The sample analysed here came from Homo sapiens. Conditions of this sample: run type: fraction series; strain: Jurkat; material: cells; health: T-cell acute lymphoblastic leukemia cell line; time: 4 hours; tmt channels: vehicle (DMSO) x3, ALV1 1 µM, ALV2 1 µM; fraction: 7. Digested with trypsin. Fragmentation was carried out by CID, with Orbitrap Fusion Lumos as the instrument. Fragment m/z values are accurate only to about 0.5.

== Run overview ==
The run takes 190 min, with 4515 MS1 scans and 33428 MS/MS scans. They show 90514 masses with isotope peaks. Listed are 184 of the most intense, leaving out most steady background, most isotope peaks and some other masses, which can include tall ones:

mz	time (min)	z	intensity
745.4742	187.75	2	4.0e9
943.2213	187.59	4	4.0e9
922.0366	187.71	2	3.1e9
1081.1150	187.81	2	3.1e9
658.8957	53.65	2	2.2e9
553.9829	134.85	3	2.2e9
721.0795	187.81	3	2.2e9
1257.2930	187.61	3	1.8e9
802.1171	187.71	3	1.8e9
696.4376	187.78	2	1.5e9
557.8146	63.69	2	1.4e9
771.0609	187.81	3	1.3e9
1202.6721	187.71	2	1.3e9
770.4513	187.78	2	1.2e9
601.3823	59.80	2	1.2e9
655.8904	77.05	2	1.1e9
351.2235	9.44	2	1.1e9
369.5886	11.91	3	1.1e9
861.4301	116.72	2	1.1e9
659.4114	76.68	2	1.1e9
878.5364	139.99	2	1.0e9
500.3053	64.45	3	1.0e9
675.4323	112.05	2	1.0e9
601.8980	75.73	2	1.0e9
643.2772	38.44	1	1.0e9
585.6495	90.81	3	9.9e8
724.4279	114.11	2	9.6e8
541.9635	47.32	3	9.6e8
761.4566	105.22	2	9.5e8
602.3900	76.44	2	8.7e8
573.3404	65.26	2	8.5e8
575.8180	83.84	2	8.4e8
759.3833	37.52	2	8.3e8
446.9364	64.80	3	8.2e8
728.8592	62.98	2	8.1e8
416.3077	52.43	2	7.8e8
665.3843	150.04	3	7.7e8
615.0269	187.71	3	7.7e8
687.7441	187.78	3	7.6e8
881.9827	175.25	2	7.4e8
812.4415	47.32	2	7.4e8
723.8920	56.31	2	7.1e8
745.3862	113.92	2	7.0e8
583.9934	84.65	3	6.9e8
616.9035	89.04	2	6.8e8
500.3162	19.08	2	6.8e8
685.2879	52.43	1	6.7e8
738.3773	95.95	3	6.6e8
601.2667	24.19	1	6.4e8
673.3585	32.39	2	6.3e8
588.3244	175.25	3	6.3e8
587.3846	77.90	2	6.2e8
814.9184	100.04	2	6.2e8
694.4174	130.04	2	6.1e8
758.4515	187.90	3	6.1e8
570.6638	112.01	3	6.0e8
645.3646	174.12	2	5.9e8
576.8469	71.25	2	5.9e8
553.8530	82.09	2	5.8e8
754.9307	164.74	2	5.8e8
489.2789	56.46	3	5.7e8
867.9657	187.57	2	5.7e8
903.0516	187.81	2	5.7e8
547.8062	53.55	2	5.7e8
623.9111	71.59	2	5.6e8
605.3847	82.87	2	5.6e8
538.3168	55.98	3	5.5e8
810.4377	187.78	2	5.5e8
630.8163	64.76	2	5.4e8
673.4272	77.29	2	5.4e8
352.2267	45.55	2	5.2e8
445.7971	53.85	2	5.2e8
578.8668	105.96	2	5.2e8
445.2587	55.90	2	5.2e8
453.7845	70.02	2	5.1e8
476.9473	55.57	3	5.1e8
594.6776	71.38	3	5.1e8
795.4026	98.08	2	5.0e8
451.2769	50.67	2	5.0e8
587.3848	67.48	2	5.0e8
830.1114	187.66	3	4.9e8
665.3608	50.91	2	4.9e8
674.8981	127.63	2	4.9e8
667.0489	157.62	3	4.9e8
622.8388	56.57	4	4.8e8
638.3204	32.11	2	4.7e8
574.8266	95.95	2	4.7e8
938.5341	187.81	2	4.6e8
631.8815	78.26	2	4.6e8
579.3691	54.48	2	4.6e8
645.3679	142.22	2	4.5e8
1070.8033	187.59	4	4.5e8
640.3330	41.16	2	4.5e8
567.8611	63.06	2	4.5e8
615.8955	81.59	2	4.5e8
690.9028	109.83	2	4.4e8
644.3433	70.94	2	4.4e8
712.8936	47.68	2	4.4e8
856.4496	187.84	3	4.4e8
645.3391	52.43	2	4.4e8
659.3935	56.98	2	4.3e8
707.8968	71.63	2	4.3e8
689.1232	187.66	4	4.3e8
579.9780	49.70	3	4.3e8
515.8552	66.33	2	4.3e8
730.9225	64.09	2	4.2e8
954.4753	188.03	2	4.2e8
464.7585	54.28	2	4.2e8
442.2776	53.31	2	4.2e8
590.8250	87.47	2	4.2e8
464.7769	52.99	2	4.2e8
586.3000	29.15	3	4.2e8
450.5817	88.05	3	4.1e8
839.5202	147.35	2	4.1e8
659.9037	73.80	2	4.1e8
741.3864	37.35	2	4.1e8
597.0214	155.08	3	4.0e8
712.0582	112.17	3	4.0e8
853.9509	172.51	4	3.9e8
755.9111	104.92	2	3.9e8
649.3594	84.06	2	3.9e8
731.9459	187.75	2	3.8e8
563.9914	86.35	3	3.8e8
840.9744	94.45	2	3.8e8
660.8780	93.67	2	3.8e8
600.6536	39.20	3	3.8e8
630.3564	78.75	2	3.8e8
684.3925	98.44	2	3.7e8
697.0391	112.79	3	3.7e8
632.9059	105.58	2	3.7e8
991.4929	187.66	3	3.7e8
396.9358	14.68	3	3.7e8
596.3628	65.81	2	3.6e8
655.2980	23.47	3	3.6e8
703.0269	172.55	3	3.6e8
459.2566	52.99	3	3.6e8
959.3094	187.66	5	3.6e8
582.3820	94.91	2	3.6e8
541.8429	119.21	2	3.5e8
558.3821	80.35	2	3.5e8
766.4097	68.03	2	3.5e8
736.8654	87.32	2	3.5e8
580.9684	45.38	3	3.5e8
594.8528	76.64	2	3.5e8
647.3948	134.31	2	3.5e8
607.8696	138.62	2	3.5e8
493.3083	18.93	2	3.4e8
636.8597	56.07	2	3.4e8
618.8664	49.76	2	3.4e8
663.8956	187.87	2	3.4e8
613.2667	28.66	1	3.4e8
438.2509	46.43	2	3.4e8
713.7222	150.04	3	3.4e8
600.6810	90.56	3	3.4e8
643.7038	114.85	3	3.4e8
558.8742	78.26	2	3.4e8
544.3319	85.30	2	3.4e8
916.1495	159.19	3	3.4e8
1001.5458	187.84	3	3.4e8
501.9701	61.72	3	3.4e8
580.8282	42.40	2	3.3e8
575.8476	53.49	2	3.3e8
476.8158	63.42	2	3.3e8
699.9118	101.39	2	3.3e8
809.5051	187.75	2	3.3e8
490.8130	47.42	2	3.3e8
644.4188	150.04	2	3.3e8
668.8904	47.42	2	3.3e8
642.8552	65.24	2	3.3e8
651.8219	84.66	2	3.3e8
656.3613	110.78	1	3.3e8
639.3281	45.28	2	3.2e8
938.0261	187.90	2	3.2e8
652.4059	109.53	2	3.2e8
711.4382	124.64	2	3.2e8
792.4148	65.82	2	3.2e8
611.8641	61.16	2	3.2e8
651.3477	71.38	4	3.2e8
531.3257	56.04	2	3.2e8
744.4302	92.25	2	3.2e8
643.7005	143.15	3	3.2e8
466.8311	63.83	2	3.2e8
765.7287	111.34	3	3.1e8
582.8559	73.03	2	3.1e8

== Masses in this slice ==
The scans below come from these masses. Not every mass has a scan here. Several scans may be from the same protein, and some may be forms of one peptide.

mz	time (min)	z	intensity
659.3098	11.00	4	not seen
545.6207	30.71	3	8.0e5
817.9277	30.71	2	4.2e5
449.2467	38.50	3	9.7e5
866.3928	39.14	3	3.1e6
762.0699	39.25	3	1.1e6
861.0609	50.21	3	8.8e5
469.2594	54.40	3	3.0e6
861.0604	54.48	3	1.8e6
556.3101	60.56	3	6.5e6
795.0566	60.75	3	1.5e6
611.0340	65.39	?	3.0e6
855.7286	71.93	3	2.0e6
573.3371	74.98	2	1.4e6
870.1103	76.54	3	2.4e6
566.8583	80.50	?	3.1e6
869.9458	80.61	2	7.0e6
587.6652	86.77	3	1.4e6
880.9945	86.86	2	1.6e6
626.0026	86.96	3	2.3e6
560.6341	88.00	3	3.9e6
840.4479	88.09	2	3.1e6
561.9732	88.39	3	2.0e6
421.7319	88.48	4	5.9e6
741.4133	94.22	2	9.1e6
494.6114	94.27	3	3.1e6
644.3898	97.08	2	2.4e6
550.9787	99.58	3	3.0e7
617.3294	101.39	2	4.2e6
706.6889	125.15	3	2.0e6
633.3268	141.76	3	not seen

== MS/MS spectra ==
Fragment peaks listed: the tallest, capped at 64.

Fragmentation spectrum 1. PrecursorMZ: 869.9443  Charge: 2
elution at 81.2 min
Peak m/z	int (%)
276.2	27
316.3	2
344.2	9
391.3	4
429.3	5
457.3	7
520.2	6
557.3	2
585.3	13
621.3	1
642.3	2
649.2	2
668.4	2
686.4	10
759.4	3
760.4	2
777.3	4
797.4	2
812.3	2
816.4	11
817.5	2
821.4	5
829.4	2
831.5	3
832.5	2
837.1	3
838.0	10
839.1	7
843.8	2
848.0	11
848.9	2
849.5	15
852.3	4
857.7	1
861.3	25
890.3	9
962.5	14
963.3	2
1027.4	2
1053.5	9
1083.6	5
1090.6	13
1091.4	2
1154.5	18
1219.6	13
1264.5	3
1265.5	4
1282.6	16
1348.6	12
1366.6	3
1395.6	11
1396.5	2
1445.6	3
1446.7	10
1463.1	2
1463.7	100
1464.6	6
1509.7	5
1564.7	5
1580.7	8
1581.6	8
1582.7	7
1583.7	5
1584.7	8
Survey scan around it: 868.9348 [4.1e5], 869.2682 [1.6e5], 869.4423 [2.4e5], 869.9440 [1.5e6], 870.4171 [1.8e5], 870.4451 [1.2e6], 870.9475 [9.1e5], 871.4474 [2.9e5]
Rank 1: [+229.1629]-NLQTYLQEEDTR (very strong)
Protein: Nipped-B-like protein (NIPBL, Q6KC79)
Annotated peaks:
- 276.2: y_2 +TR
- 391.3: y_3 +D
- 520.2: y_4 +E
- 649.2: y_5 +E
- 777.3: y_6 +Q
- 890.3: y_7 +L
- 1053.5: y_8 +Y
- 1154.5: y_9 +T
- 1282.6: y_10 +Q
- 1395.6: y_11 +L
- 344.2: b_1 +[+229.1629]-N
- 457.3: b_2 +L
- 585.3: b_3 +Q
- 686.4: b_4 +T
- 849.5: b_5 +Y
- 962.5: b_6 +L
- 1090.6: b_7 +Q
- 1219.6: b_8 +E
- 1348.6: b_9 +E
- 1463.7: b_10 +D
- 1564.7: b_11 +T
- 759.4: y_6-18
- 1264.5: y_10-18
- 1265.5: y_10-17
- 668.4: b_4-18
- 831.5: b_5-18
- 1445.6: b_10-18
- 1446.7: b_10-17
- 316.3: a_1
- 429.3: a_2
- 557.3: a_3
- 821.4: a_5
- 1091.4: b_7 isotope
- 1396.5: y_11 isotope
- 1464.6: b_10 isotope

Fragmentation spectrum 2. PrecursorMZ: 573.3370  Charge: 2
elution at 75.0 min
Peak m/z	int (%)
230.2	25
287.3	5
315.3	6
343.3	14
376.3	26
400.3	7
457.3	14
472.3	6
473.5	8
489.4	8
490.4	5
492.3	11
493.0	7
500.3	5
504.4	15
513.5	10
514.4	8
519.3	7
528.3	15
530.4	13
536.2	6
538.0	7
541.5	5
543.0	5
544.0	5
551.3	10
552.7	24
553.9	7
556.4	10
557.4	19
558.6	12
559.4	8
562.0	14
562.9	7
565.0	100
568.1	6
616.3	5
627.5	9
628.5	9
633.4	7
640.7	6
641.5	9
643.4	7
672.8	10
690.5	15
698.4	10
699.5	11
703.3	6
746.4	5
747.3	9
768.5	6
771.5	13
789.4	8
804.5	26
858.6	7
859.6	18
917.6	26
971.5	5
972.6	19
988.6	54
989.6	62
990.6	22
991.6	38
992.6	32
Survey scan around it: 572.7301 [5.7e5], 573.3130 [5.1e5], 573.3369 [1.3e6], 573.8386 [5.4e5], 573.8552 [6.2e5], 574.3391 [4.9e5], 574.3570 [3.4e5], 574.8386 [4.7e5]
Rank 1: [+229.1629]-GLLNAC[+57.0215]LR (strong)
Protein: Fanconi anemia group A protein (FANCA, O15360)
Annotated peaks:
- 519.3: y_4
- 633.4: y_5 +N
- 746.4: y_6 +L
- 859.6: y_7 +L
- 287.3: b_1 +[+229.1629]-G
- 400.3: b_2 +L
- 513.5: b_3 +L
- 627.5: b_4 +N
- 698.4: b_5 +A
- 858.6: b_6 +C[+57.0215]
- 971.5: b_7 +L
- 616.3: y_5-17

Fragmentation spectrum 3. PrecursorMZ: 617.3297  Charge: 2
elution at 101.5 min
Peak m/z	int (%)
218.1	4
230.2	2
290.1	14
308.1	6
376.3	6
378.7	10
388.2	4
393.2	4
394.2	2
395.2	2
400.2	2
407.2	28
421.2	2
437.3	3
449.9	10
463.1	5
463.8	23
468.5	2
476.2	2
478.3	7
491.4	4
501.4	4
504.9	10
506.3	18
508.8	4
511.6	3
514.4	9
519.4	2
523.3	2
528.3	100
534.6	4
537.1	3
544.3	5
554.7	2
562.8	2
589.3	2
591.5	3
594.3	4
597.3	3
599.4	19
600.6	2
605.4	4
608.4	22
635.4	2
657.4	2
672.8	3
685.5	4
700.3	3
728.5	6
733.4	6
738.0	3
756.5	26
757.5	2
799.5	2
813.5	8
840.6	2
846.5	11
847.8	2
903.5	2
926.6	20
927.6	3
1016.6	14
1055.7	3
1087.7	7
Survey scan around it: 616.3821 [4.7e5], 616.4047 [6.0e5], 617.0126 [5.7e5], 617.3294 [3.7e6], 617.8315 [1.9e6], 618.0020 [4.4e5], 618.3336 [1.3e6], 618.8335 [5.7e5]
Rank 1: [+229.1629]-YLLHGLEC[+57.0215] (very strong)
Protein: Eukaryotic translation initiation factor 5 (EIF5, P55010)
Annotated peaks:
- 308.1: y_2 +EC[+57.0215]
- 421.2: y_3 +L
- 393.2: b_1 +[+229.1629]-Y
- 506.3: b_2 +L
- 756.5: b_4 +LH
- 378.7: b_4^2+
- 813.5: b_5 +G
- 407.2: b_5^2+
- 926.6: b_6 +L
- 463.8: b_6^2+
- 1055.7: b_7 +E
- 528.3: b_7^2+
- 290.1: y_2-18
- 597.3: y_5-18
- 591.5: a_3
- 608.4: precursor-18^2+
- 757.5: b_4 isotope
- 927.6: b_6 isotope

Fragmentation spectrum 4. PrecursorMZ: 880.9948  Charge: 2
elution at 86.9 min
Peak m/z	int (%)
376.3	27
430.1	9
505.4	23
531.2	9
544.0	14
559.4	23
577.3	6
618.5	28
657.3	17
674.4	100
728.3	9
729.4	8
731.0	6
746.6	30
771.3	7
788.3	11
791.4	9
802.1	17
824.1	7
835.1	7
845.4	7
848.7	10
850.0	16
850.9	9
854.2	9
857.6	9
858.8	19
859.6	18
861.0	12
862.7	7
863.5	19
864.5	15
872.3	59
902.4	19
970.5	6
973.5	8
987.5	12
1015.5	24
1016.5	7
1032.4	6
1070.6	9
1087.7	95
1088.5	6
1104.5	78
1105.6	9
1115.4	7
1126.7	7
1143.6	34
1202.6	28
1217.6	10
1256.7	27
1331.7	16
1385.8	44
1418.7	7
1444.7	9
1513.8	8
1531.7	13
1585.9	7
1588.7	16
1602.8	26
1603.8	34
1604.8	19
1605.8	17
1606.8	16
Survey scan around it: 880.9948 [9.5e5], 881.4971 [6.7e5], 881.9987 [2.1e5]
Rank 1: [+229.1629]-SLEDNNLQLEK[+229.1629] (very strong)
Protein: Protein Spindly (SPDL1, Q96EA4)
Annotated peaks:
- 376.3: y_1 +K[+229.1629]
- 505.4: y_2 +E
- 618.5: y_3 +L
- 746.6: y_4 +Q
- 859.6: y_5 +L
- 973.5: y_6 +N
- 1087.7: y_7 +N
- 1202.6: y_8 +D
- 1331.7: y_9 +E
- 1444.7: y_10 +L
- 559.4: b_3 +[+229.1629]-SLE
- 674.4: b_4 +D
- 902.4: b_6 +NN
- 1015.5: b_7 +L
- 1143.6: b_8 +Q
- 1256.7: b_9 +L
- 1385.8: b_10 +E
- 1070.6: y_7-17
- 771.3: b_5-17
- 1126.7: b_8-17
- 531.2: a_3
- 657.3: b_4-17 or y_9-18^2+
- 872.3: precursor-18^2+
- 1016.5: b_7 isotope

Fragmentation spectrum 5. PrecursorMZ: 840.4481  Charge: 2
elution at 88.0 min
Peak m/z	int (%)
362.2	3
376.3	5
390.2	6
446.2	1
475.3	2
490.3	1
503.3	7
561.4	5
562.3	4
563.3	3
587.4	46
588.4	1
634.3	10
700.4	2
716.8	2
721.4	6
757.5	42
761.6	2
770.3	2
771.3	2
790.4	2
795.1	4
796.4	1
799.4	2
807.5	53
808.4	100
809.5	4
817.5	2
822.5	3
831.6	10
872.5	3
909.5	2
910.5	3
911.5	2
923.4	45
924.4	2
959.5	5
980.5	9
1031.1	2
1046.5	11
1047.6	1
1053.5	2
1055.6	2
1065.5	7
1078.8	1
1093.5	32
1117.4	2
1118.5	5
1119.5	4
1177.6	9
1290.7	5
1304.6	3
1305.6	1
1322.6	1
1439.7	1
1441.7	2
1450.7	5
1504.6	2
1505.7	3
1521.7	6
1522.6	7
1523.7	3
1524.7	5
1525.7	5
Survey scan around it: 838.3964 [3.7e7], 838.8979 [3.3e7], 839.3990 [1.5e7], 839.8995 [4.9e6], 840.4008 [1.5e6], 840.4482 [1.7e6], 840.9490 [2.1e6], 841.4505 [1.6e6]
Rank 1: [+229.1629]-C[+57.0215]LMSSDGLPNK[+229.1629] (very strong)
Protein: Transcription factor 20 (TCF20, Q9UGU0)
Annotated peaks:
- 376.3: y_1 +K[+229.1629]
- 490.3: y_2 +N
- 587.4: y_3 +P
- 700.4: y_4 +L
- 757.5: y_5 +G
- 872.5: y_6 +D
- 959.5: y_7 +S
- 1046.5: y_8 +S
- 1177.6: y_9 +M
- 1290.7: y_10 +L
- 390.2: b_1 +[+229.1629]-C[+57.0215]
- 503.3: b_2 +L
- 634.3: b_3 +M
- 721.4: b_4 +S
- 808.4: b_5 +S
- 923.4: b_6 +D
- 980.5: b_7 +G
- 1093.5: b_8 +L
- 1304.6: b_10 +PN
- 790.4: b_5-18
- 362.2: a_1
- 475.3: a_2
- 1065.5: a_8
- 831.6: precursor-18^2+
- 588.4: y_3 isotope
- 809.5: b_5 isotope
- 924.4: b_6 isotope
- 1047.6: y_8 isotope
- 1305.6: b_10 isotope

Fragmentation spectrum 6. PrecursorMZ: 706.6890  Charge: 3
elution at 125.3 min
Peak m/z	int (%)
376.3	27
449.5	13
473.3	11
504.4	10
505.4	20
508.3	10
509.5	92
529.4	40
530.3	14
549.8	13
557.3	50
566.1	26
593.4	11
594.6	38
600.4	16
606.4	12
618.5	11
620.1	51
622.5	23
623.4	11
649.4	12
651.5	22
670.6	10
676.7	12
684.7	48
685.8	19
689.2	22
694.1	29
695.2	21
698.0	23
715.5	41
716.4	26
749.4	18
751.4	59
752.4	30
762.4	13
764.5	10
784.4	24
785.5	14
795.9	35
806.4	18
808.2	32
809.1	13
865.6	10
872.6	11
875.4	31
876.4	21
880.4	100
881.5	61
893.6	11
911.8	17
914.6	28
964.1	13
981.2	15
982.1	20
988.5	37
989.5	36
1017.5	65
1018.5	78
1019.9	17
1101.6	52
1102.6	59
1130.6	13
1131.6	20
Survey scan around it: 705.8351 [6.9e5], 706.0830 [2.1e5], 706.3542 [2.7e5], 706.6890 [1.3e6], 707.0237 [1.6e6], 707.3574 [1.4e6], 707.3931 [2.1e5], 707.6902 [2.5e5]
Rank 1: [+229.1629]-AIDADC[+57.0215]LLHEENFSVR (very strong)
Protein: Transcription factor 20 (TCF20, Q9UGU0)
Annotated peaks:
- 508.3: y_4
- 751.4: y_6 +EN
- 376.3: y_6^2+
- 880.4: y_7 +E
- 1017.5: y_8 +H
- 509.5: y_8^2+
- 1130.6: y_9 +L
- 566.1: y_9^2+
- 529.4: b_3 +[+229.1629]-AID
- 600.4: b_4 +A
- 715.5: b_5 +D
- 875.4: b_6 +C[+57.0215]
- 988.5: b_7 +L
- 1101.6: b_8 +L
- 620.1: b_9^2+ +H
- 684.7: b_10^2+ +E
- 622.5: y_5 or y_10^2+
- 530.3: b_3 isotope
- 752.4: y_6 isotope
- 876.4: b_6 isotope
- 881.5: y_7 isotope

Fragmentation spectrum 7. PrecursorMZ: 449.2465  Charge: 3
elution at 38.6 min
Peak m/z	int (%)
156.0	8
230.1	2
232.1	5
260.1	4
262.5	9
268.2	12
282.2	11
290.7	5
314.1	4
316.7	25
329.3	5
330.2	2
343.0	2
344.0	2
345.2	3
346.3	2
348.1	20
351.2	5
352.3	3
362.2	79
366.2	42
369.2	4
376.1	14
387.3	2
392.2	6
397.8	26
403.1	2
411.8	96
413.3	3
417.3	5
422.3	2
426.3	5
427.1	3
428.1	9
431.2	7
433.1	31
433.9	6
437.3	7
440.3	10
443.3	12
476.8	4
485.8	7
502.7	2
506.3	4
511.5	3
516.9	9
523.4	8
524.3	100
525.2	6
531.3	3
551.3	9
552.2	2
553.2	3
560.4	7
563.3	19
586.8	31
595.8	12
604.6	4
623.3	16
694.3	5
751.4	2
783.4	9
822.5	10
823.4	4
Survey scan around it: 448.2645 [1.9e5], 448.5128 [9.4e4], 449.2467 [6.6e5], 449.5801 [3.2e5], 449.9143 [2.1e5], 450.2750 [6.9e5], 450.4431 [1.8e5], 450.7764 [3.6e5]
Rank 1: [+229.1629]-VPHC[+57.0215]VPISAH (very strong)
Protein: Developmentally-regulated GTP-binding protein 1 (DRG1, Q9Y295)
Annotated peaks:
- 156.0: y_1 +H
- 314.1: y_3 +SA
- 524.3: y_5 +PI
- 262.5: y_5^2+
- 623.3: y_6 +V
- 783.4: y_7 +C[+57.0215]
- 392.2: y_7^2+
- 329.3: b_1 +[+229.1629]-V
- 426.3: b_2 +P
- 563.3: b_3 +H
- 282.2: b_3^2+
- 362.2: b_4^2+ +C[+57.0215]
- 822.5: b_5 +V
- 411.8: b_5^2+
- 516.9: b_7^2+ +PI
- 560.4: b_8^2+ +S
- 595.8: b_9^2+ +A
- 506.3: y_5-18
- 551.3: b_8-18^2+
- 586.8: b_9-18^2+
- 443.3: precursor-18^3+
- 525.2: y_5 isotope
- 823.4: b_5 isotope

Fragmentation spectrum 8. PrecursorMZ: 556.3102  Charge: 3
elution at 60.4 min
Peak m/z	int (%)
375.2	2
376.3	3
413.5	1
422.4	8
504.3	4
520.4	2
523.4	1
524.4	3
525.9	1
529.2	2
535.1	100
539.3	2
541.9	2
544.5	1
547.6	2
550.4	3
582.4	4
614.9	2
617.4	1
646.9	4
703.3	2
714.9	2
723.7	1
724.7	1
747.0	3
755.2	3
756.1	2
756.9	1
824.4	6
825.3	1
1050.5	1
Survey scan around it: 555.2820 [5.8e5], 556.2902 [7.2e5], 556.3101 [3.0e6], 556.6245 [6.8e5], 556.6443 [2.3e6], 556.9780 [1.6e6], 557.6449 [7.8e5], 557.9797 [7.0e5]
Rank 1: [+229.1629]-FTRPLTM[+15.9949]AELSR (strong)
Protein: Protein KTI12 homolog (KTI12, Q96EK9)
Annotated peaks:
- 504.3: y_4
- 582.4: b_8^2+
- 646.9: b_9^2+ +E
- 747.0: b_11^2+ +LS
- 550.4: precursor-18^3+

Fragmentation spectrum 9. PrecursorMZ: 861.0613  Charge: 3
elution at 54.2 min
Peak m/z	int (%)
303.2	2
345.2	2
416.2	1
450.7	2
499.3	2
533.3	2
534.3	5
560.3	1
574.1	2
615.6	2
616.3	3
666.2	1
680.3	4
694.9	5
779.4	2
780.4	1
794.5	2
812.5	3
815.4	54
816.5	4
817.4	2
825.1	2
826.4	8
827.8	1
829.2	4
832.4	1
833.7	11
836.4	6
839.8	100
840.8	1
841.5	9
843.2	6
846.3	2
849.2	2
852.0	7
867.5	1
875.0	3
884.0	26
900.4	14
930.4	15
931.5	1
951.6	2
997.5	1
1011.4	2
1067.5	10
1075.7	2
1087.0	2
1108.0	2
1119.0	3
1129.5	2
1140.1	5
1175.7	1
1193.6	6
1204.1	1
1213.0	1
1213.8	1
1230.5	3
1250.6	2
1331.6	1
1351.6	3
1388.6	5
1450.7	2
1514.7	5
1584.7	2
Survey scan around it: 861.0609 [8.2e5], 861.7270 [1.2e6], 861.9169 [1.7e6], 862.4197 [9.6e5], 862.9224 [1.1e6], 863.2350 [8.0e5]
Rank 1: [+229.1629]-DGMM[+15.9949]YGPPVGTYHDPSAQEAGR (strong); else [+229.1629]-DGM[+15.9949]MYGPPVGTYHDPSAQEAGR (very weak)
The peaks do not settle the modification site.
Protein: Transcription factor 20 (TCF20, Q9UGU0)
Annotated peaks under the best match:
- 815.4: y_8
- 930.4: y_9 +D
- 1067.5: y_10 +H
- 534.3: y_10^2+
- 1230.5: y_11 +Y
- 1331.6: y_12 +T
- 1388.6: y_13 +G
- 694.9: y_13^2+
- 1584.7: y_15 +PV
- 841.5: y_16^2+ +P
- 1119.0: y_21^2+
- 345.2: b_1 +[+229.1629]-D
- 533.3: b_3 +GM
- 680.3: b_4 +M[+15.9949]
- 843.2: b_5 +Y
- 900.4: b_6 +G
- 450.7: b_6^2+
- 997.5: b_7 +P
- 1193.6: b_9 +PV
- 1250.6: b_10 +G
- 1351.6: b_11 +T
- 1514.7: b_12 +Y
- 826.4: b_13^2+ +H
- 884.0: b_14^2+ +D
- 1140.1: b_19^2+
- 875.0: b_14-18^2+
- 816.5: y_8 isotope
- 931.5: y_9 isotope

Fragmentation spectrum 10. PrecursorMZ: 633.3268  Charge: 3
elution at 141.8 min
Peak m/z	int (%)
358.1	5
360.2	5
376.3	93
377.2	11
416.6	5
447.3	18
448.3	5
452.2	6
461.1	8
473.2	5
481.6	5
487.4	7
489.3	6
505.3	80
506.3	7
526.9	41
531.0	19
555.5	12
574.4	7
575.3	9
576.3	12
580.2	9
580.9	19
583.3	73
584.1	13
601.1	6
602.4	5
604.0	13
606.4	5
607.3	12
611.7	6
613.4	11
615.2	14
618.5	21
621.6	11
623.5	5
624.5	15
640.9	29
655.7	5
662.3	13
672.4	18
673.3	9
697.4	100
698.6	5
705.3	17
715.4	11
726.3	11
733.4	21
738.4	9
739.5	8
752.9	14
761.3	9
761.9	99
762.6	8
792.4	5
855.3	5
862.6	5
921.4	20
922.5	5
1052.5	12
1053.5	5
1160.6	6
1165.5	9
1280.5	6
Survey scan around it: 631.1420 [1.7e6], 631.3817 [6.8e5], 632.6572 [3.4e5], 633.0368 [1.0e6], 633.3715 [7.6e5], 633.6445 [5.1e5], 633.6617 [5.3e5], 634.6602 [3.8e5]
Rank 1: [+229.1629]-SEC[+57.0215]VSEMLDLEK[+229.1629] (very strong)
Protein: Breast cancer metastasis-suppressor 1 (BRMS1, Q9HCU9)
Annotated peaks:
- 376.3: y_1 +K[+229.1629]
- 505.3: y_2 +E
- 618.5: y_3 +L
- 733.4: y_4 +D
- 489.3: y_6^2+ +ML
- 705.3: b_4
- 792.4: b_5 +S
- 921.4: b_6 +E
- 461.1: b_6^2+
- 1052.5: b_7 +M
- 526.9: b_7^2+
- 1165.5: b_8 +L
- 583.3: b_8^2+
- 1280.5: b_9 +D
- 640.9: b_9^2+
- 697.4: b_10^2+ +L
- 761.9: b_11^2+ +E
- 487.4: y_2-18
- 715.4: y_4-18
- 574.4: b_8-18^2+
- 752.9: b_11-18^2+
- 377.2: y_1 isotope
- 506.3: y_2 isotope
- 922.5: b_6 isotope
- 1053.5: b_7 isotope

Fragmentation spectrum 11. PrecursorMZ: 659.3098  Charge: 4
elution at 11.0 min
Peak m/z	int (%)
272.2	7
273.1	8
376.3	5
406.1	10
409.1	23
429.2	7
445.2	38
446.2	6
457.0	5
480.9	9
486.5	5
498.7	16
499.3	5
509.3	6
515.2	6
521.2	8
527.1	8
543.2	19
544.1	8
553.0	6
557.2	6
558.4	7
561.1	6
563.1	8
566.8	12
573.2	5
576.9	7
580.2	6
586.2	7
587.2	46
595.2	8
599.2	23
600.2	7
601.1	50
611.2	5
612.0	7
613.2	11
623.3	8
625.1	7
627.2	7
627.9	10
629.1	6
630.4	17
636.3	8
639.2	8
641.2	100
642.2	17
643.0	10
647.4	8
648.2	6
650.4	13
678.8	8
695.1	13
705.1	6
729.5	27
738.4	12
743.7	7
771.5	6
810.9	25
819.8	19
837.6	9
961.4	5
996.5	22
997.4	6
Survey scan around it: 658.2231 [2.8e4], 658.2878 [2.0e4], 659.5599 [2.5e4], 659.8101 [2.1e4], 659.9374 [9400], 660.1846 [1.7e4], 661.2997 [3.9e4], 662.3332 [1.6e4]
Rank 1: [+229.1629]-EQSSYHGNQQSYPQEVHGSSR (very strong)
Protein: Transcription factor 20 (TCF20, Q9UGU0)
Annotated peaks:
- 406.1: y_4
- 543.2: y_5 +H
- 771.5: y_7 +EV
- 996.5: y_9 +PQ
- 498.7: y_9^2+
- 580.2: y_10^2+ +Y
- 837.6: y_15^2+
- 961.4: b_6
- 566.8: b_8^2+ +GN
- 695.1: b_10^2+ +QQ
- 738.4: b_11^2+ +S
- 819.8: b_12^2+ +Y
- 678.8: y_12-18^2+
- 729.5: b_11-18^2+
- 810.9: b_12-18^2+
- 544.1: y_5 isotope
- 997.4: y_9 isotope

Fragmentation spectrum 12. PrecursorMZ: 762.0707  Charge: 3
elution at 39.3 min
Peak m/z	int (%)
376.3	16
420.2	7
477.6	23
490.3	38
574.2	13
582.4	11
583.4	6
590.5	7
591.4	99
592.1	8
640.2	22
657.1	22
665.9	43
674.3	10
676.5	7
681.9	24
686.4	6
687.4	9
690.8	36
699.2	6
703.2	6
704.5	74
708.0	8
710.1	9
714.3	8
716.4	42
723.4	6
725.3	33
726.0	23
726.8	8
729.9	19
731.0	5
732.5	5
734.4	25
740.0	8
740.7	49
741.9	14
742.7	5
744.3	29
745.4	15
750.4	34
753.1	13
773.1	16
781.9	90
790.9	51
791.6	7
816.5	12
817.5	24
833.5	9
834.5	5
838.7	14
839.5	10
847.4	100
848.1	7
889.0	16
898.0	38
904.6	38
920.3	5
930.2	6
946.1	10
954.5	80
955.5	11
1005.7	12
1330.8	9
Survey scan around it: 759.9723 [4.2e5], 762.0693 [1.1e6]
Rank 1: [+229.1629]-SQHQEDPNNTSLLTNK[+229.1629] (very strong)
Protein: Nipped-B-like protein (NIPBL, Q6KC79)
Annotated peaks:
- 376.3: y_1 +K[+229.1629]
- 490.3: y_2 +N
- 591.4: y_3 +T
- 704.5: y_4 +L
- 817.5: y_5 +L
- 904.6: y_6 +S
- 1005.7: y_7 +T
- 1330.8: y_10 +PNN
- 665.9: y_10^2+
- 723.4: y_11^2+ +D
- 582.4: b_3 +[+229.1629]-SQH
- 420.2: b_5^2+ +QE
- 954.5: b_6 +D
- 640.2: b_9^2+ +PNN
- 690.8: b_10^2+ +T
- 734.4: b_11^2+ +S
- 790.9: b_12^2+ +L
- 847.4: b_13^2+ +L
- 898.0: b_14^2+ +T
- 686.4: y_4-18
- 687.4: y_4-17
- 681.9: b_10-18^2+
- 725.3: b_11-18^2+
- 781.9: b_12-18^2+
- 838.7: b_13-18^2+
- 889.0: b_14-18^2+
- 946.1: b_15-18^2+
- 657.1: y_10-18^2+ or y_15^3+
- 955.5: b_6 isotope

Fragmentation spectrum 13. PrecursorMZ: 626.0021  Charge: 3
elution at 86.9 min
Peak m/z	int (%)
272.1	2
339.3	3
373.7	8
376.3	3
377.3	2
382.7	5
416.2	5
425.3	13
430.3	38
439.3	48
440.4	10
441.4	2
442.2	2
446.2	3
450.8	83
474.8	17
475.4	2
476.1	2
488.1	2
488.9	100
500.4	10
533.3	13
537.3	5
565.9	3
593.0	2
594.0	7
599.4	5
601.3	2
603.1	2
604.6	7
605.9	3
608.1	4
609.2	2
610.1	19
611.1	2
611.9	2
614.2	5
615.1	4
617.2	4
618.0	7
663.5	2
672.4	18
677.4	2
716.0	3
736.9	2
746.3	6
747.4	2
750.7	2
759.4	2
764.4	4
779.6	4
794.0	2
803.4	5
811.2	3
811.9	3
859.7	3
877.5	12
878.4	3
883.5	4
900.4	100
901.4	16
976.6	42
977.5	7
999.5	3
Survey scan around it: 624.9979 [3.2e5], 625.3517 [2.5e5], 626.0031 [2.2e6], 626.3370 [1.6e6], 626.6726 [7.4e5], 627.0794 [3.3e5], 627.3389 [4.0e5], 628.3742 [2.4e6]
Rank 1: [+229.1629]-HYFSIVPGNVSSSPR (very strong)
Protein: Integrator complex subunit 7 (INTS7, Q9NVH2)
Annotated peaks:
- 272.1: y_2 +PR
- 446.2: y_4 +SS
- 533.3: y_5 +S
- 803.4: y_8 +GNV
- 900.4: y_9 +P
- 450.8: y_9^2+
- 999.5: y_10 +V
- 500.4: y_10^2+
- 677.4: b_3 +[+229.1629]-HYF
- 764.4: b_4 +S
- 382.7: b_4^2+
- 877.5: b_5 +I
- 439.3: b_5^2+
- 976.6: b_6 +V
- 488.9: b_6^2+
- 537.3: b_7^2+ +P
- 565.9: b_8^2+ +G
- 672.4: b_10^2+ +NV
- 716.0: b_11^2+ +S
- 759.4: b_12^2+ +S
- 878.4: b_5 isotope
- 901.4: y_9 isotope
- 977.5: b_6 isotope

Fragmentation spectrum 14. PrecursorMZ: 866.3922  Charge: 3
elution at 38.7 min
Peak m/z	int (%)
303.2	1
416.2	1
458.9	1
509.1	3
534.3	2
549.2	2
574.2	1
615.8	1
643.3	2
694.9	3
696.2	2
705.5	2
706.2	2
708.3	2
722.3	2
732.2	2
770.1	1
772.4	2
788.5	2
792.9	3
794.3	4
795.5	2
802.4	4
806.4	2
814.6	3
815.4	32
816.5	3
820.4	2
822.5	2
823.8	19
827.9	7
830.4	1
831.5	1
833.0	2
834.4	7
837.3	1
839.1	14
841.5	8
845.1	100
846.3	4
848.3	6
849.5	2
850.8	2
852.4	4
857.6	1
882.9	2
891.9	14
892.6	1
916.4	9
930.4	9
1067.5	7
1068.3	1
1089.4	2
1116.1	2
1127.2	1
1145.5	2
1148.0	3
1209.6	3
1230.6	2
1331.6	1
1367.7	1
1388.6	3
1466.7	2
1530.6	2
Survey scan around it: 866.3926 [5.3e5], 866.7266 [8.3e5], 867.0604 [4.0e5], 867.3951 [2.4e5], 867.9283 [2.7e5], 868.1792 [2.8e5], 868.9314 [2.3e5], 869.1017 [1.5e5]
Relative to scan 9, the neutral mass is about 15.99 Da heavier. The peaks in common include that scan's y_9, y_10, y_10^2+, y_11, y_12, y_13, y_13^2+ and y_16^2+. Shifted by that mass, divided by the ion's charge: that scan's b_4 to 696.2, b_6 to 916.4, b_9 to 1209.6, b_13^2+ to 834.4, b_14^2+ to 891.9.
Rank 1: [+229.1629]-DGM[+15.9949]M[+15.9949]YGPPVGTYHDPSAQEAGR (very strong)
Protein: Transcription factor 20 (TCF20, Q9UGU0)
Annotated peaks:
- 815.4: y_8
- 930.4: y_9 +D
- 1067.5: y_10 +H
- 534.3: y_10^2+
- 1230.6: y_11 +Y
- 1331.6: y_12 +T
- 1388.6: y_13 +G
- 694.9: y_13^2+
- 792.9: y_15^2+ +PV
- 841.5: y_16^2+ +P
- 696.2: b_4
- 916.4: b_6 +YG
- 1209.6: b_9 +PPV
- 834.4: b_13^2+
- 891.9: b_14^2+ +D
- 1148.0: b_19^2+
- 816.5: y_8 isotope
- 1068.3: y_10 isotope

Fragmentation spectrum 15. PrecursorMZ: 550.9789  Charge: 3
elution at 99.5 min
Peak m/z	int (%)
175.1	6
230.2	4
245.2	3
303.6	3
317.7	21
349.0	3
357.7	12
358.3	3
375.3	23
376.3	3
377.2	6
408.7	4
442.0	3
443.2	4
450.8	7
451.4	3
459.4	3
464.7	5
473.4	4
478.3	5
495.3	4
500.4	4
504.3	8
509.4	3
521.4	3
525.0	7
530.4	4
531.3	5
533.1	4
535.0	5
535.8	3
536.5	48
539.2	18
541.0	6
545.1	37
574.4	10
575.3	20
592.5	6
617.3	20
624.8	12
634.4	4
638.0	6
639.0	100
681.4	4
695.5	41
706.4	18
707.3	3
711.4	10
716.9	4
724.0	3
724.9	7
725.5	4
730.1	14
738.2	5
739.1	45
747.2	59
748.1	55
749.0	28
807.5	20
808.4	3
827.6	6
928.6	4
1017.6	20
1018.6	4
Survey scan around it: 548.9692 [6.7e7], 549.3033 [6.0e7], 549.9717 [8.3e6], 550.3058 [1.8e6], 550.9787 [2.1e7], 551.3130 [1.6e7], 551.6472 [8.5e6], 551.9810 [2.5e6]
Compared with scan 8, the neutral mass is about 15.99 Da lighter. Recurring here: that scan's y_4. Shifted by that mass, divided by the ion's charge: scan 8's b_8^2+ to 574.4, b_9^2+ to 639.0, b_11^2+ to 739.1.
Rank 1: [+229.1629]-FTRPLTMAELSR (very strong)
Protein: Protein KTI12 homolog (KTI12, Q96EK9)
Annotated peaks:
- 175.1: y_1 +R
- 375.3: y_3 +LS
- 504.3: y_4 +E
- 575.3: y_5 +A
- 706.4: y_6 +M
- 807.5: y_7 +T
- 1017.6: y_9 +PL
- 509.4: y_9^2+
- 638.0: y_11^2+ +TR
- 377.2: b_1 +[+229.1629]-F
- 478.3: b_2 +T
- 634.4: b_3 +R
- 317.7: b_3^2+
- 473.4: b_6^2+ +PLT
- 539.2: b_7^2+ +M
- 574.4: b_8^2+ +A
- 639.0: b_9^2+ +E
- 695.5: b_10^2+ +L
- 739.1: b_11^2+ +S
- 245.2: y_2-17
- 617.3: b_3-17
- 827.6: b_5-17
- 928.6: b_6-17
- 730.1: b_11-18^2+
- 545.1: precursor-18^3+
- 376.3: y_3 isotope
- 707.3: y_6 isotope
- 808.4: y_7 isotope
- 1018.6: y_9 isotope

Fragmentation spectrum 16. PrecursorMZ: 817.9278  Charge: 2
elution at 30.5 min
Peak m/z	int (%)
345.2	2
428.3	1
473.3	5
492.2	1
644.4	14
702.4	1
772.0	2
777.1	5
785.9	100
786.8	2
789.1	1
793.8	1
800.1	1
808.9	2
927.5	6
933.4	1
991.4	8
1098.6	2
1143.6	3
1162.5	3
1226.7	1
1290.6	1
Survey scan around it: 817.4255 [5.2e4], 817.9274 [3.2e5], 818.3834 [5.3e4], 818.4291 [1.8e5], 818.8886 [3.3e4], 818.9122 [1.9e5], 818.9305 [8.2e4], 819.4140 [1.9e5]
Rank 1: [+229.1629]-DM[+15.9949]PLSSDGNPK[+229.1629] (very strong)
Protein: Transcription factor 20 (TCF20, Q9UGU0)
Annotated peaks:
- 473.3: y_2 +PK[+229.1629]
- 644.4: y_4 +GN
- 1143.6: y_9
- 345.2: b_1 +[+229.1629]-D
- 492.2: b_2 +M[+15.9949]
- 702.4: b_4 +PL
- 991.4: b_7 +SSD
- 1162.5: b_9 +GN
- 808.9: precursor-18^2+

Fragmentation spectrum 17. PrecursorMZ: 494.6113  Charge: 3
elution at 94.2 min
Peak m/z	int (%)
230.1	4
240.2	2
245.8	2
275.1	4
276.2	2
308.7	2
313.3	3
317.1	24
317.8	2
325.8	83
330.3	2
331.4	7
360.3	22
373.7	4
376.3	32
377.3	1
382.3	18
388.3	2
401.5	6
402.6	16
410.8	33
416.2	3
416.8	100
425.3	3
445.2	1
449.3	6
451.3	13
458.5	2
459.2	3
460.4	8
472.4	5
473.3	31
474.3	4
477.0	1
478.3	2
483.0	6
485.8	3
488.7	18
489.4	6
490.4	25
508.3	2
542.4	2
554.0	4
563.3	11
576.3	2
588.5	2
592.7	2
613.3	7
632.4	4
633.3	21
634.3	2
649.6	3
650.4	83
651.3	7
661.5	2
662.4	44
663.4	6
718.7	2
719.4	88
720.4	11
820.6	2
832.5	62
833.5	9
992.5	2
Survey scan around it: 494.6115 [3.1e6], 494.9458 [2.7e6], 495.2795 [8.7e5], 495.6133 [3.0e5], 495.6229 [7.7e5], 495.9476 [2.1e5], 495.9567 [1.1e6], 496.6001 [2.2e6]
Rank 1: [+229.1629]-DFAVGIC[+57.0215]NK[+229.1629] (very strong)
Protein: Integrator complex subunit 7 (INTS7, Q9NVH2)
Annotated peaks:
- 376.3: y_1 +K[+229.1629]
- 490.4: y_2 +N
- 245.8: y_2^2+
- 650.4: y_3 +C[+57.0215]
- 325.8: y_3^2+
- 382.3: y_4^2+ +I
- 820.6: y_5 +G
- 410.8: y_5^2+
- 460.4: y_6^2+ +V
- 563.3: b_3 +[+229.1629]-DFA
- 662.4: b_4 +V
- 719.4: b_5 +G
- 360.3: b_5^2+
- 832.5: b_6 +I
- 416.8: b_6^2+
- 992.5: b_7 +C[+57.0215]
- 554.0: b_8^2+ +N
- 472.4: y_2-18
- 473.3: y_2-17
- 632.4: y_3-18
- 633.3: y_3-17
- 488.7: precursor-18^3+
- 377.3: y_1 isotope
- 634.3: y_3-17 isotope
- 651.3: y_3 isotope
- 663.4: b_4 isotope
- 720.4: b_5 isotope
- 833.5: b_6 isotope

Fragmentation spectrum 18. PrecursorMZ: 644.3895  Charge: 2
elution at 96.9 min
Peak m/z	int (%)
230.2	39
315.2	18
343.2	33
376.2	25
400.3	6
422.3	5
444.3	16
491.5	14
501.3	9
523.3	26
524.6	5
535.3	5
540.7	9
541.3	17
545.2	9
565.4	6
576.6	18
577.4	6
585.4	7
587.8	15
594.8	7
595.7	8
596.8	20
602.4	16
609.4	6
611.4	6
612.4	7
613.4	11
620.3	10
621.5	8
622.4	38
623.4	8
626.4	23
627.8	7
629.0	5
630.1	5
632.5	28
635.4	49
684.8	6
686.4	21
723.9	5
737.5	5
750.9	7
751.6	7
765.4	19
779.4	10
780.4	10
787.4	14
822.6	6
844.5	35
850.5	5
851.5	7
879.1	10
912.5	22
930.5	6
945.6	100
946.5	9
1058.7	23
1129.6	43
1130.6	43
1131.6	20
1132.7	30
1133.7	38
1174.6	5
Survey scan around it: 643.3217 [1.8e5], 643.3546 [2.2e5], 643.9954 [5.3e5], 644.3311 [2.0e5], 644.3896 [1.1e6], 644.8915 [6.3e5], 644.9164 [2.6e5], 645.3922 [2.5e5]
Rank 1: [+229.1629]-ITGTYFK[+229.1629] (very strong)
Protein: Alsin (ALS2, Q96Q42)
Annotated peaks:
- 376.2: y_1 +K[+229.1629]
- 523.3: y_2 +F
- 686.4: y_3 +Y
- 787.4: y_4 +T
- 844.5: y_5 +G
- 945.6: y_6 +T
- 343.2: b_1 +[+229.1629]-I
- 444.3: b_2 +T
- 501.3: b_3 +G
- 602.4: b_4 +T
- 765.4: b_5 +Y
- 912.5: b_6 +F
- 315.2: a_1
- 737.5: a_5
- 635.4: precursor-18^2+
- 946.5: y_6 isotope

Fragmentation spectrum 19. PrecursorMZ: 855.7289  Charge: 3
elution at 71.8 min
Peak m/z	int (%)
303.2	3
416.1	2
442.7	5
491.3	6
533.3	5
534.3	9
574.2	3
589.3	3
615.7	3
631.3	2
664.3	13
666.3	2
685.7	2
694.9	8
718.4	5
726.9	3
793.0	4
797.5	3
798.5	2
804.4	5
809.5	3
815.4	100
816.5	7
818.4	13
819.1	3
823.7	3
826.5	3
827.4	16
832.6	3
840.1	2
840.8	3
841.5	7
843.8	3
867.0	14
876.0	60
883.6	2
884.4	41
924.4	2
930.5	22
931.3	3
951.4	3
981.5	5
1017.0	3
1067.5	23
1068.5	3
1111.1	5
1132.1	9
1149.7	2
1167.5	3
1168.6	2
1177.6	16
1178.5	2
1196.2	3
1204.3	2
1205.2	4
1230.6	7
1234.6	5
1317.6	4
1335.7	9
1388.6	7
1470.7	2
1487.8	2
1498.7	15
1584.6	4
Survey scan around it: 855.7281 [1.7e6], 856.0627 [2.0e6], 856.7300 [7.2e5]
Compared with scan 9, this peptide measures about 16.00 Da lighter. Recurring here: that scan's y_9, y_10, y_10^2+, y_11, y_13, y_13^2+, y_15 and y_16^2+. Shifted by that mass: that scan's b_4 to 664.3, b_5 to 827.4, b_6 to 884.4, b_7 to 981.5, b_9 to 1177.6.
Rank 1: [+229.1629]-DGMMYGPPVGTYHDPSAQEAGR (very strong)
Protein: Transcription factor 20 (TCF20, Q9UGU0)
Annotated peaks:
- 303.2: y_3 +AGR
- 631.3: y_6 +AQE
- 718.4: y_7 +S
- 815.4: y_8 +P
- 930.5: y_9 +D
- 1067.5: y_10 +H
- 534.3: y_10^2+
- 1230.6: y_11 +Y
- 615.7: y_11^2+
- 1388.6: y_13 +GT
- 694.9: y_13^2+
- 1487.8: y_14 +V
- 1584.6: y_15 +P
- 793.0: y_15^2+
- 841.5: y_16^2+ +P
- 951.4: y_18^2+ +YG
- 1017.0: y_19^2+ +M
- 1111.1: y_21^2+ +GM
- 533.3: b_3 +[+229.1629]-DGM
- 664.3: b_4 +M
- 827.4: b_5 +Y
- 884.4: b_6 +G
- 981.5: b_7 +P
- 1177.6: b_9 +PV
- 1234.6: b_10 +G
- 1335.7: b_11 +T
- 1498.7: b_12 +Y
- 818.4: b_13^2+ +H
- 876.0: b_14^2+ +D
- 924.4: b_15^2+ +P
- 1132.1: b_19^2+
- 1167.5: b_20^2+ +A
- 1196.2: b_21^2+ +G
- 797.5: y_8-18
- 1317.6: b_11-18
- 867.0: b_14-18^2+
- 816.5: y_8 isotope
- 931.3: y_9 isotope
- 1068.5: y_10 isotope
- 1178.5: b_9 isotope

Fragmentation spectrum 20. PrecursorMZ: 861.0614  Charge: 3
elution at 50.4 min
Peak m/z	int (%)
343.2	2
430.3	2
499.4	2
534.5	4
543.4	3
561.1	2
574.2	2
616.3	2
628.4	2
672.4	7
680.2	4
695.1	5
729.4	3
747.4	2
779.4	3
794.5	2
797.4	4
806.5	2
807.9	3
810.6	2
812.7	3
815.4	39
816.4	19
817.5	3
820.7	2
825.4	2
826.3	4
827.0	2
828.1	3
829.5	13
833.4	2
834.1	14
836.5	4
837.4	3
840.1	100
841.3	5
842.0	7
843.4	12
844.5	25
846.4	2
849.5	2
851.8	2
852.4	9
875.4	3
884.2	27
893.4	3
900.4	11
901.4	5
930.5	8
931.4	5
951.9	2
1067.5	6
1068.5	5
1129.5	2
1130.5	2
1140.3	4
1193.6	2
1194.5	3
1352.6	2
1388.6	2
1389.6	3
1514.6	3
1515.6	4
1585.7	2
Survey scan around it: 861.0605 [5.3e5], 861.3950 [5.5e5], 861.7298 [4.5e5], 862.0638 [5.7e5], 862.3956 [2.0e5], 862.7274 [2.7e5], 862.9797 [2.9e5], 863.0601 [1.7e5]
The same precursor as scan 9, but 4 min earlier. A modification may sit on another residue here, which would move the fragments between the two sites. Shared peaks include that scan's b_9, b_12, b_14^2+, y_8, y_9, y_10, y_13 and y_13^2+.
Rank 1: [+229.1629]-DGM[+15.9949]MYGPPVGTYHDPSAQEAGR (weak); else [+229.1629]-DGMM[+15.9949]YGPPVGTYHDPSAQEAGR (weak)
The peaks do not settle the modification site.
Protein: Transcription factor 20 (TCF20, Q9UGU0)
Annotated peaks under the best match:
- 815.4: y_8
- 930.5: y_9 +D
- 1067.5: y_10 +H
- 1388.6: y_13 +GTY
- 695.1: y_13^2+
- 680.2: b_4
- 843.4: b_5 +Y
- 900.4: b_6 +G
- 1193.6: b_9 +PPV
- 1514.6: b_12 +GTY
- 884.2: b_14^2+ +HD
- 797.4: y_8-18
- 825.4: b_5-18
- 816.4: y_8 isotope
- 901.4: b_6 isotope
- 931.4: y_9 isotope

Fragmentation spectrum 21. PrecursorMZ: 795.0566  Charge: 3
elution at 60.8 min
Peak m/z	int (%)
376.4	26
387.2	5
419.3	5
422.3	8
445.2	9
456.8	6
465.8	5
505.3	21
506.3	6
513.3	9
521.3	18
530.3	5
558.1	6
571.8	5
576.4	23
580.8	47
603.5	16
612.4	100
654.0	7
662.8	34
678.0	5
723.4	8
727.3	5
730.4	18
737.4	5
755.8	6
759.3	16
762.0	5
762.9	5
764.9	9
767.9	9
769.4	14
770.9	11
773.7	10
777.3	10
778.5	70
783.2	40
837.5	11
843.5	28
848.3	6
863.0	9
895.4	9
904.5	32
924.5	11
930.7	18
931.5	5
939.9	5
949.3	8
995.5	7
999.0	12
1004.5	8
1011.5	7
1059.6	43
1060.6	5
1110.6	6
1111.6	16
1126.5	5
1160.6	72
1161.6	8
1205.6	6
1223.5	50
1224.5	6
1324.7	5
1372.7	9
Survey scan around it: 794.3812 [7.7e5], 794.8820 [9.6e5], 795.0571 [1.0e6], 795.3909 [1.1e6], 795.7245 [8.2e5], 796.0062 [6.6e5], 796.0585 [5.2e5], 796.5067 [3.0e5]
Rank 1: [+229.1629]-SPVGC[+57.0215]LSETPDSSNM[+15.9949]AEK[+229.1629] (very strong)
Protein: Nucleosome-remodeling factor subunit BPTF (BPTF, Q12830)
Annotated peaks:
- 376.4: y_1 +K[+229.1629]
- 505.3: y_2 +E
- 576.4: y_3 +A
- 723.4: y_4 +M[+15.9949]
- 837.5: y_5 +N
- 419.3: y_5^2+
- 924.5: y_6 +S
- 1011.5: y_7 +S
- 1126.5: y_8 +D
- 1223.5: y_9 +P
- 612.4: y_9^2+
- 1324.7: y_10 +T
- 662.8: y_10^2+
- 727.3: y_11^2+ +E
- 770.9: y_12^2+ +S
- 513.3: b_3 +[+229.1629]-SPV
- 730.4: b_5 +GC[+57.0215]
- 843.5: b_6 +L
- 422.3: b_6^2+
- 1059.6: b_8 +SE
- 1160.6: b_9 +T
- 580.8: b_9^2+
- 1372.7: b_11 +PD
- 773.7: b_13^2+ +SS
- 904.5: b_15^2+ +NM[+15.9949]
- 939.9: b_16^2+ +A
- 1004.5: b_17^2+ +E
- 1205.6: y_9-18
- 603.5: y_9-18^2+
- 654.0: y_10-18^2+
- 762.0: y_12-18^2+
- 678.0: b_11-18^2+
- 764.9: b_13-18^2+
- 895.4: b_15-18^2+
- 995.5: b_17-18^2+
- 1060.6: b_8 isotope
- 1161.6: b_9 isotope
- 1224.5: y_9 isotope

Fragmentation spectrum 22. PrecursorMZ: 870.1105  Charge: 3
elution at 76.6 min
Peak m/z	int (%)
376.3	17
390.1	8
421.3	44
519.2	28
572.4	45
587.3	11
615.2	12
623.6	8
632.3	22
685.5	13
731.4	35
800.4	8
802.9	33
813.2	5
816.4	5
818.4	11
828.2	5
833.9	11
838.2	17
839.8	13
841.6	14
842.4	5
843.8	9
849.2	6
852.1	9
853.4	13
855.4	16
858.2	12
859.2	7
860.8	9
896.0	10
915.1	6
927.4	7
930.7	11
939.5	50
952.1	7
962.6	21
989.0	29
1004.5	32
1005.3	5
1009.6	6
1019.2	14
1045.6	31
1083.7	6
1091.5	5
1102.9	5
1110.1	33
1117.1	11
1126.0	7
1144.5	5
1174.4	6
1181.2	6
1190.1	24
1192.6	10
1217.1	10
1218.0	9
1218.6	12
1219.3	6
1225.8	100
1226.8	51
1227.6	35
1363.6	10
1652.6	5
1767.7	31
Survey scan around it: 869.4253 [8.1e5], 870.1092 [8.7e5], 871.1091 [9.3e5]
Rank 1: [+229.1629]-C[+57.0215]ELVSGESTGNC[+57.0215]EDRLPVK[+229.1629] (very strong)
Protein: Nucleosome-remodeling factor subunit BPTF (BPTF, Q12830)
Annotated peaks:
- 376.3: y_1 +K[+229.1629]
- 572.4: y_3 +PV
- 685.5: y_4 +L
- 841.6: y_5 +R
- 421.3: y_5^2+
- 623.6: y_8^2+ +C[+57.0215]ED
- 802.9: y_12^2+
- 896.0: y_14^2+ +GE
- 939.5: y_15^2+ +S
- 989.0: y_16^2+ +V
- 1045.6: y_17^2+ +L
- 1110.1: y_18^2+ +E
- 390.1: b_1 +[+229.1629]-C[+57.0215]
- 519.2: b_2 +E
- 632.3: b_3 +L
- 731.4: b_4 +V
- 818.4: b_5 +S
- 1004.5: b_7 +GE
- 1091.5: b_8 +S
- 1192.6: b_9 +T
- 1363.6: b_11 +GN
- 1652.6: b_13 +C[+57.0215]E
- 1767.7: b_14 +D
- 962.6: b_15^2+ +R
- 1019.2: b_16^2+ +L
- 1117.1: b_18^2+ +PV
- 615.2: b_3-17
- 800.4: b_5-18
- 842.4: y_5 isotope
- 1005.3: b_7 isotope

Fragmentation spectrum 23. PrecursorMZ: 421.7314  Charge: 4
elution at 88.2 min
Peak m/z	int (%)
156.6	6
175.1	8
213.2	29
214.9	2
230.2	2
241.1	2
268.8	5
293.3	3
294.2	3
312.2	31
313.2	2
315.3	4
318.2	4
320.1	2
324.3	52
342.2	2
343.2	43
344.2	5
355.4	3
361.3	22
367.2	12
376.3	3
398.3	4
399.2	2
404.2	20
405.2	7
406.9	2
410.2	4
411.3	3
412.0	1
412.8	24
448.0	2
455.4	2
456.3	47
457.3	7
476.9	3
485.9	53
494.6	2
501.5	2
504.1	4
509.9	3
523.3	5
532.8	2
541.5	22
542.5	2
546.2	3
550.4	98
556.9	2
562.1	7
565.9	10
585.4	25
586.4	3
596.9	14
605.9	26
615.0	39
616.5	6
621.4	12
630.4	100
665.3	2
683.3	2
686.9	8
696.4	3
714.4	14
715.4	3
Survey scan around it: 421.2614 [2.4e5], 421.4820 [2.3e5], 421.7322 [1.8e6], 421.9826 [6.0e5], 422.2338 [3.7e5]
Rank 1: [+229.1629]-ILEEMREEIHR (very strong)
Protein: Nucleosome-remodeling factor subunit BPTF (BPTF, Q12830)
Annotated peaks:
- 175.1: y_1 +R
- 312.2: y_2 +H
- 213.2: y_3^2+ +I
- 683.3: y_5 +EE
- 485.9: y_7^2+ +MR
- 324.3: y_7^3+
- 550.4: y_8^2+ +E
- 367.2: y_8^3+
- 615.0: y_9^2+ +E
- 343.2: b_1 +[+229.1629]-I
- 456.3: b_2 +L
- 585.4: b_3 +E
- 714.4: b_4 +E
- 565.9: b_7^2+ +MRE
- 630.4: b_8^2+ +E
- 686.9: b_9^2+ +I
- 294.2: y_2-18
- 665.3: y_5-18
- 541.5: y_8-18^2+
- 605.9: y_9-18^2+
- 696.4: b_4-18
- 621.4: b_8-18^2+
- 315.3: a_1
- 457.3: b_2 isotope
- 586.4: b_3 isotope
- 715.4: b_4 isotope

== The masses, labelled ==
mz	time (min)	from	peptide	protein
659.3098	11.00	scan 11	[+229.1629]-EQSSYHGNQQSYPQEVHGSSR	TCF20
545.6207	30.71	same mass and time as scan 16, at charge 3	[+229.1629]-DM[+15.9949]PLSSDGNPK[+229.1629]	TCF20
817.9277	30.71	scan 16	[+229.1629]-DM[+15.9949]PLSSDGNPK[+229.1629]	TCF20
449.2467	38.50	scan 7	[+229.1629]-VPHC[+57.0215]VPISAH	DRG1
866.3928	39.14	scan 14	[+229.1629]-DGM[+15.9949]M[+15.9949]YGPPVGTYHDPSAQEAGR	TCF20
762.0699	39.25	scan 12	[+229.1629]-SQHQEDPNNTSLLTNK[+229.1629]	NIPBL
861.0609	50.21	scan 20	[+229.1629]-DGM[+15.9949]MYGPPVGTYHDPSAQEAGR (site uncertain)	TCF20
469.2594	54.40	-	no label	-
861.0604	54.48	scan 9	[+229.1629]-DGMM[+15.9949]YGPPVGTYHDPSAQEAGR (site uncertain)	TCF20
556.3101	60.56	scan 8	[+229.1629]-FTRPLTM[+15.9949]AELSR	KTI12
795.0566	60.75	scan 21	[+229.1629]-SPVGC[+57.0215]LSETPDSSNM[+15.9949]AEK[+229.1629]	BPTF
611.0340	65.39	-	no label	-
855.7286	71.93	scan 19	[+229.1629]-DGMMYGPPVGTYHDPSAQEAGR	TCF20
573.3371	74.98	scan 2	[+229.1629]-GLLNAC[+57.0215]LR	FANCA
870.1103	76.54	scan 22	[+229.1629]-C[+57.0215]ELVSGESTGNC[+57.0215]EDRLPVK[+229.1629]	BPTF
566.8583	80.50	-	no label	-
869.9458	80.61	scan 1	[+229.1629]-NLQTYLQEEDTR	NIPBL
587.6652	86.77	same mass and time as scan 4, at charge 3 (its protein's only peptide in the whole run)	[+229.1629]-SLEDNNLQLEK[+229.1629]	SPDL1 (rests on one peptide)
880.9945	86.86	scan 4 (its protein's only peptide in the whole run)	[+229.1629]-SLEDNNLQLEK[+229.1629]	SPDL1 (rests on one peptide)
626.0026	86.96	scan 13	[+229.1629]-HYFSIVPGNVSSSPR	INTS7
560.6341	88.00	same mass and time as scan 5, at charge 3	[+229.1629]-C[+57.0215]LMSSDGLPNK[+229.1629]	TCF20
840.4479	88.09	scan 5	[+229.1629]-C[+57.0215]LMSSDGLPNK[+229.1629]	TCF20
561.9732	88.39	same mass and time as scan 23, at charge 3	[+229.1629]-ILEEMREEIHR	BPTF
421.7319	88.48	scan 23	[+229.1629]-ILEEMREEIHR	BPTF
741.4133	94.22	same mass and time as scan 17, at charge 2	[+229.1629]-DFAVGIC[+57.0215]NK[+229.1629]	INTS7
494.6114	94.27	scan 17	[+229.1629]-DFAVGIC[+57.0215]NK[+229.1629]	INTS7
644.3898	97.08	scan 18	[+229.1629]-ITGTYFK[+229.1629]	ALS2
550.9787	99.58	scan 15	[+229.1629]-FTRPLTMAELSR	KTI12
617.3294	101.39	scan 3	[+229.1629]-YLLHGLEC[+57.0215]	EIF5
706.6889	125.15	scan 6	[+229.1629]-AIDADC[+57.0215]LLHEENFSVR	TCF20
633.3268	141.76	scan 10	[+229.1629]-SEC[+57.0215]VSEMLDLEK[+229.1629]	BRMS1

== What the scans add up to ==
- Scans 1 and 12: 2 peptides of Nipped-B-like protein (NIPBL, Q6KC79). These scans cover residues 2122-2137 and 2236-2247 of its 2804 residues.
- Scans 5, 6, 9, 11, 14, 16, 19 and 20: 5 peptides of Transcription factor 20 (TCF20, Q9UGU0). These scans cover residues 6-26, 588-598, 1141-1173 and 1913-1928 of its 1960 residues.
- Scans 13 and 17: 2 peptides of Integrator complex subunit 7 (INTS7, Q9NVH2). These scans cover residues 171-179 and 326-340 of its 962 residues.
- Scans 21, 22 and 23: 3 peptides of Nucleosome-remodeling factor subunit BPTF (BPTF, Q12830). These scans cover residues 519-529, 656-673 and 1460-1478 of its 3046 residues.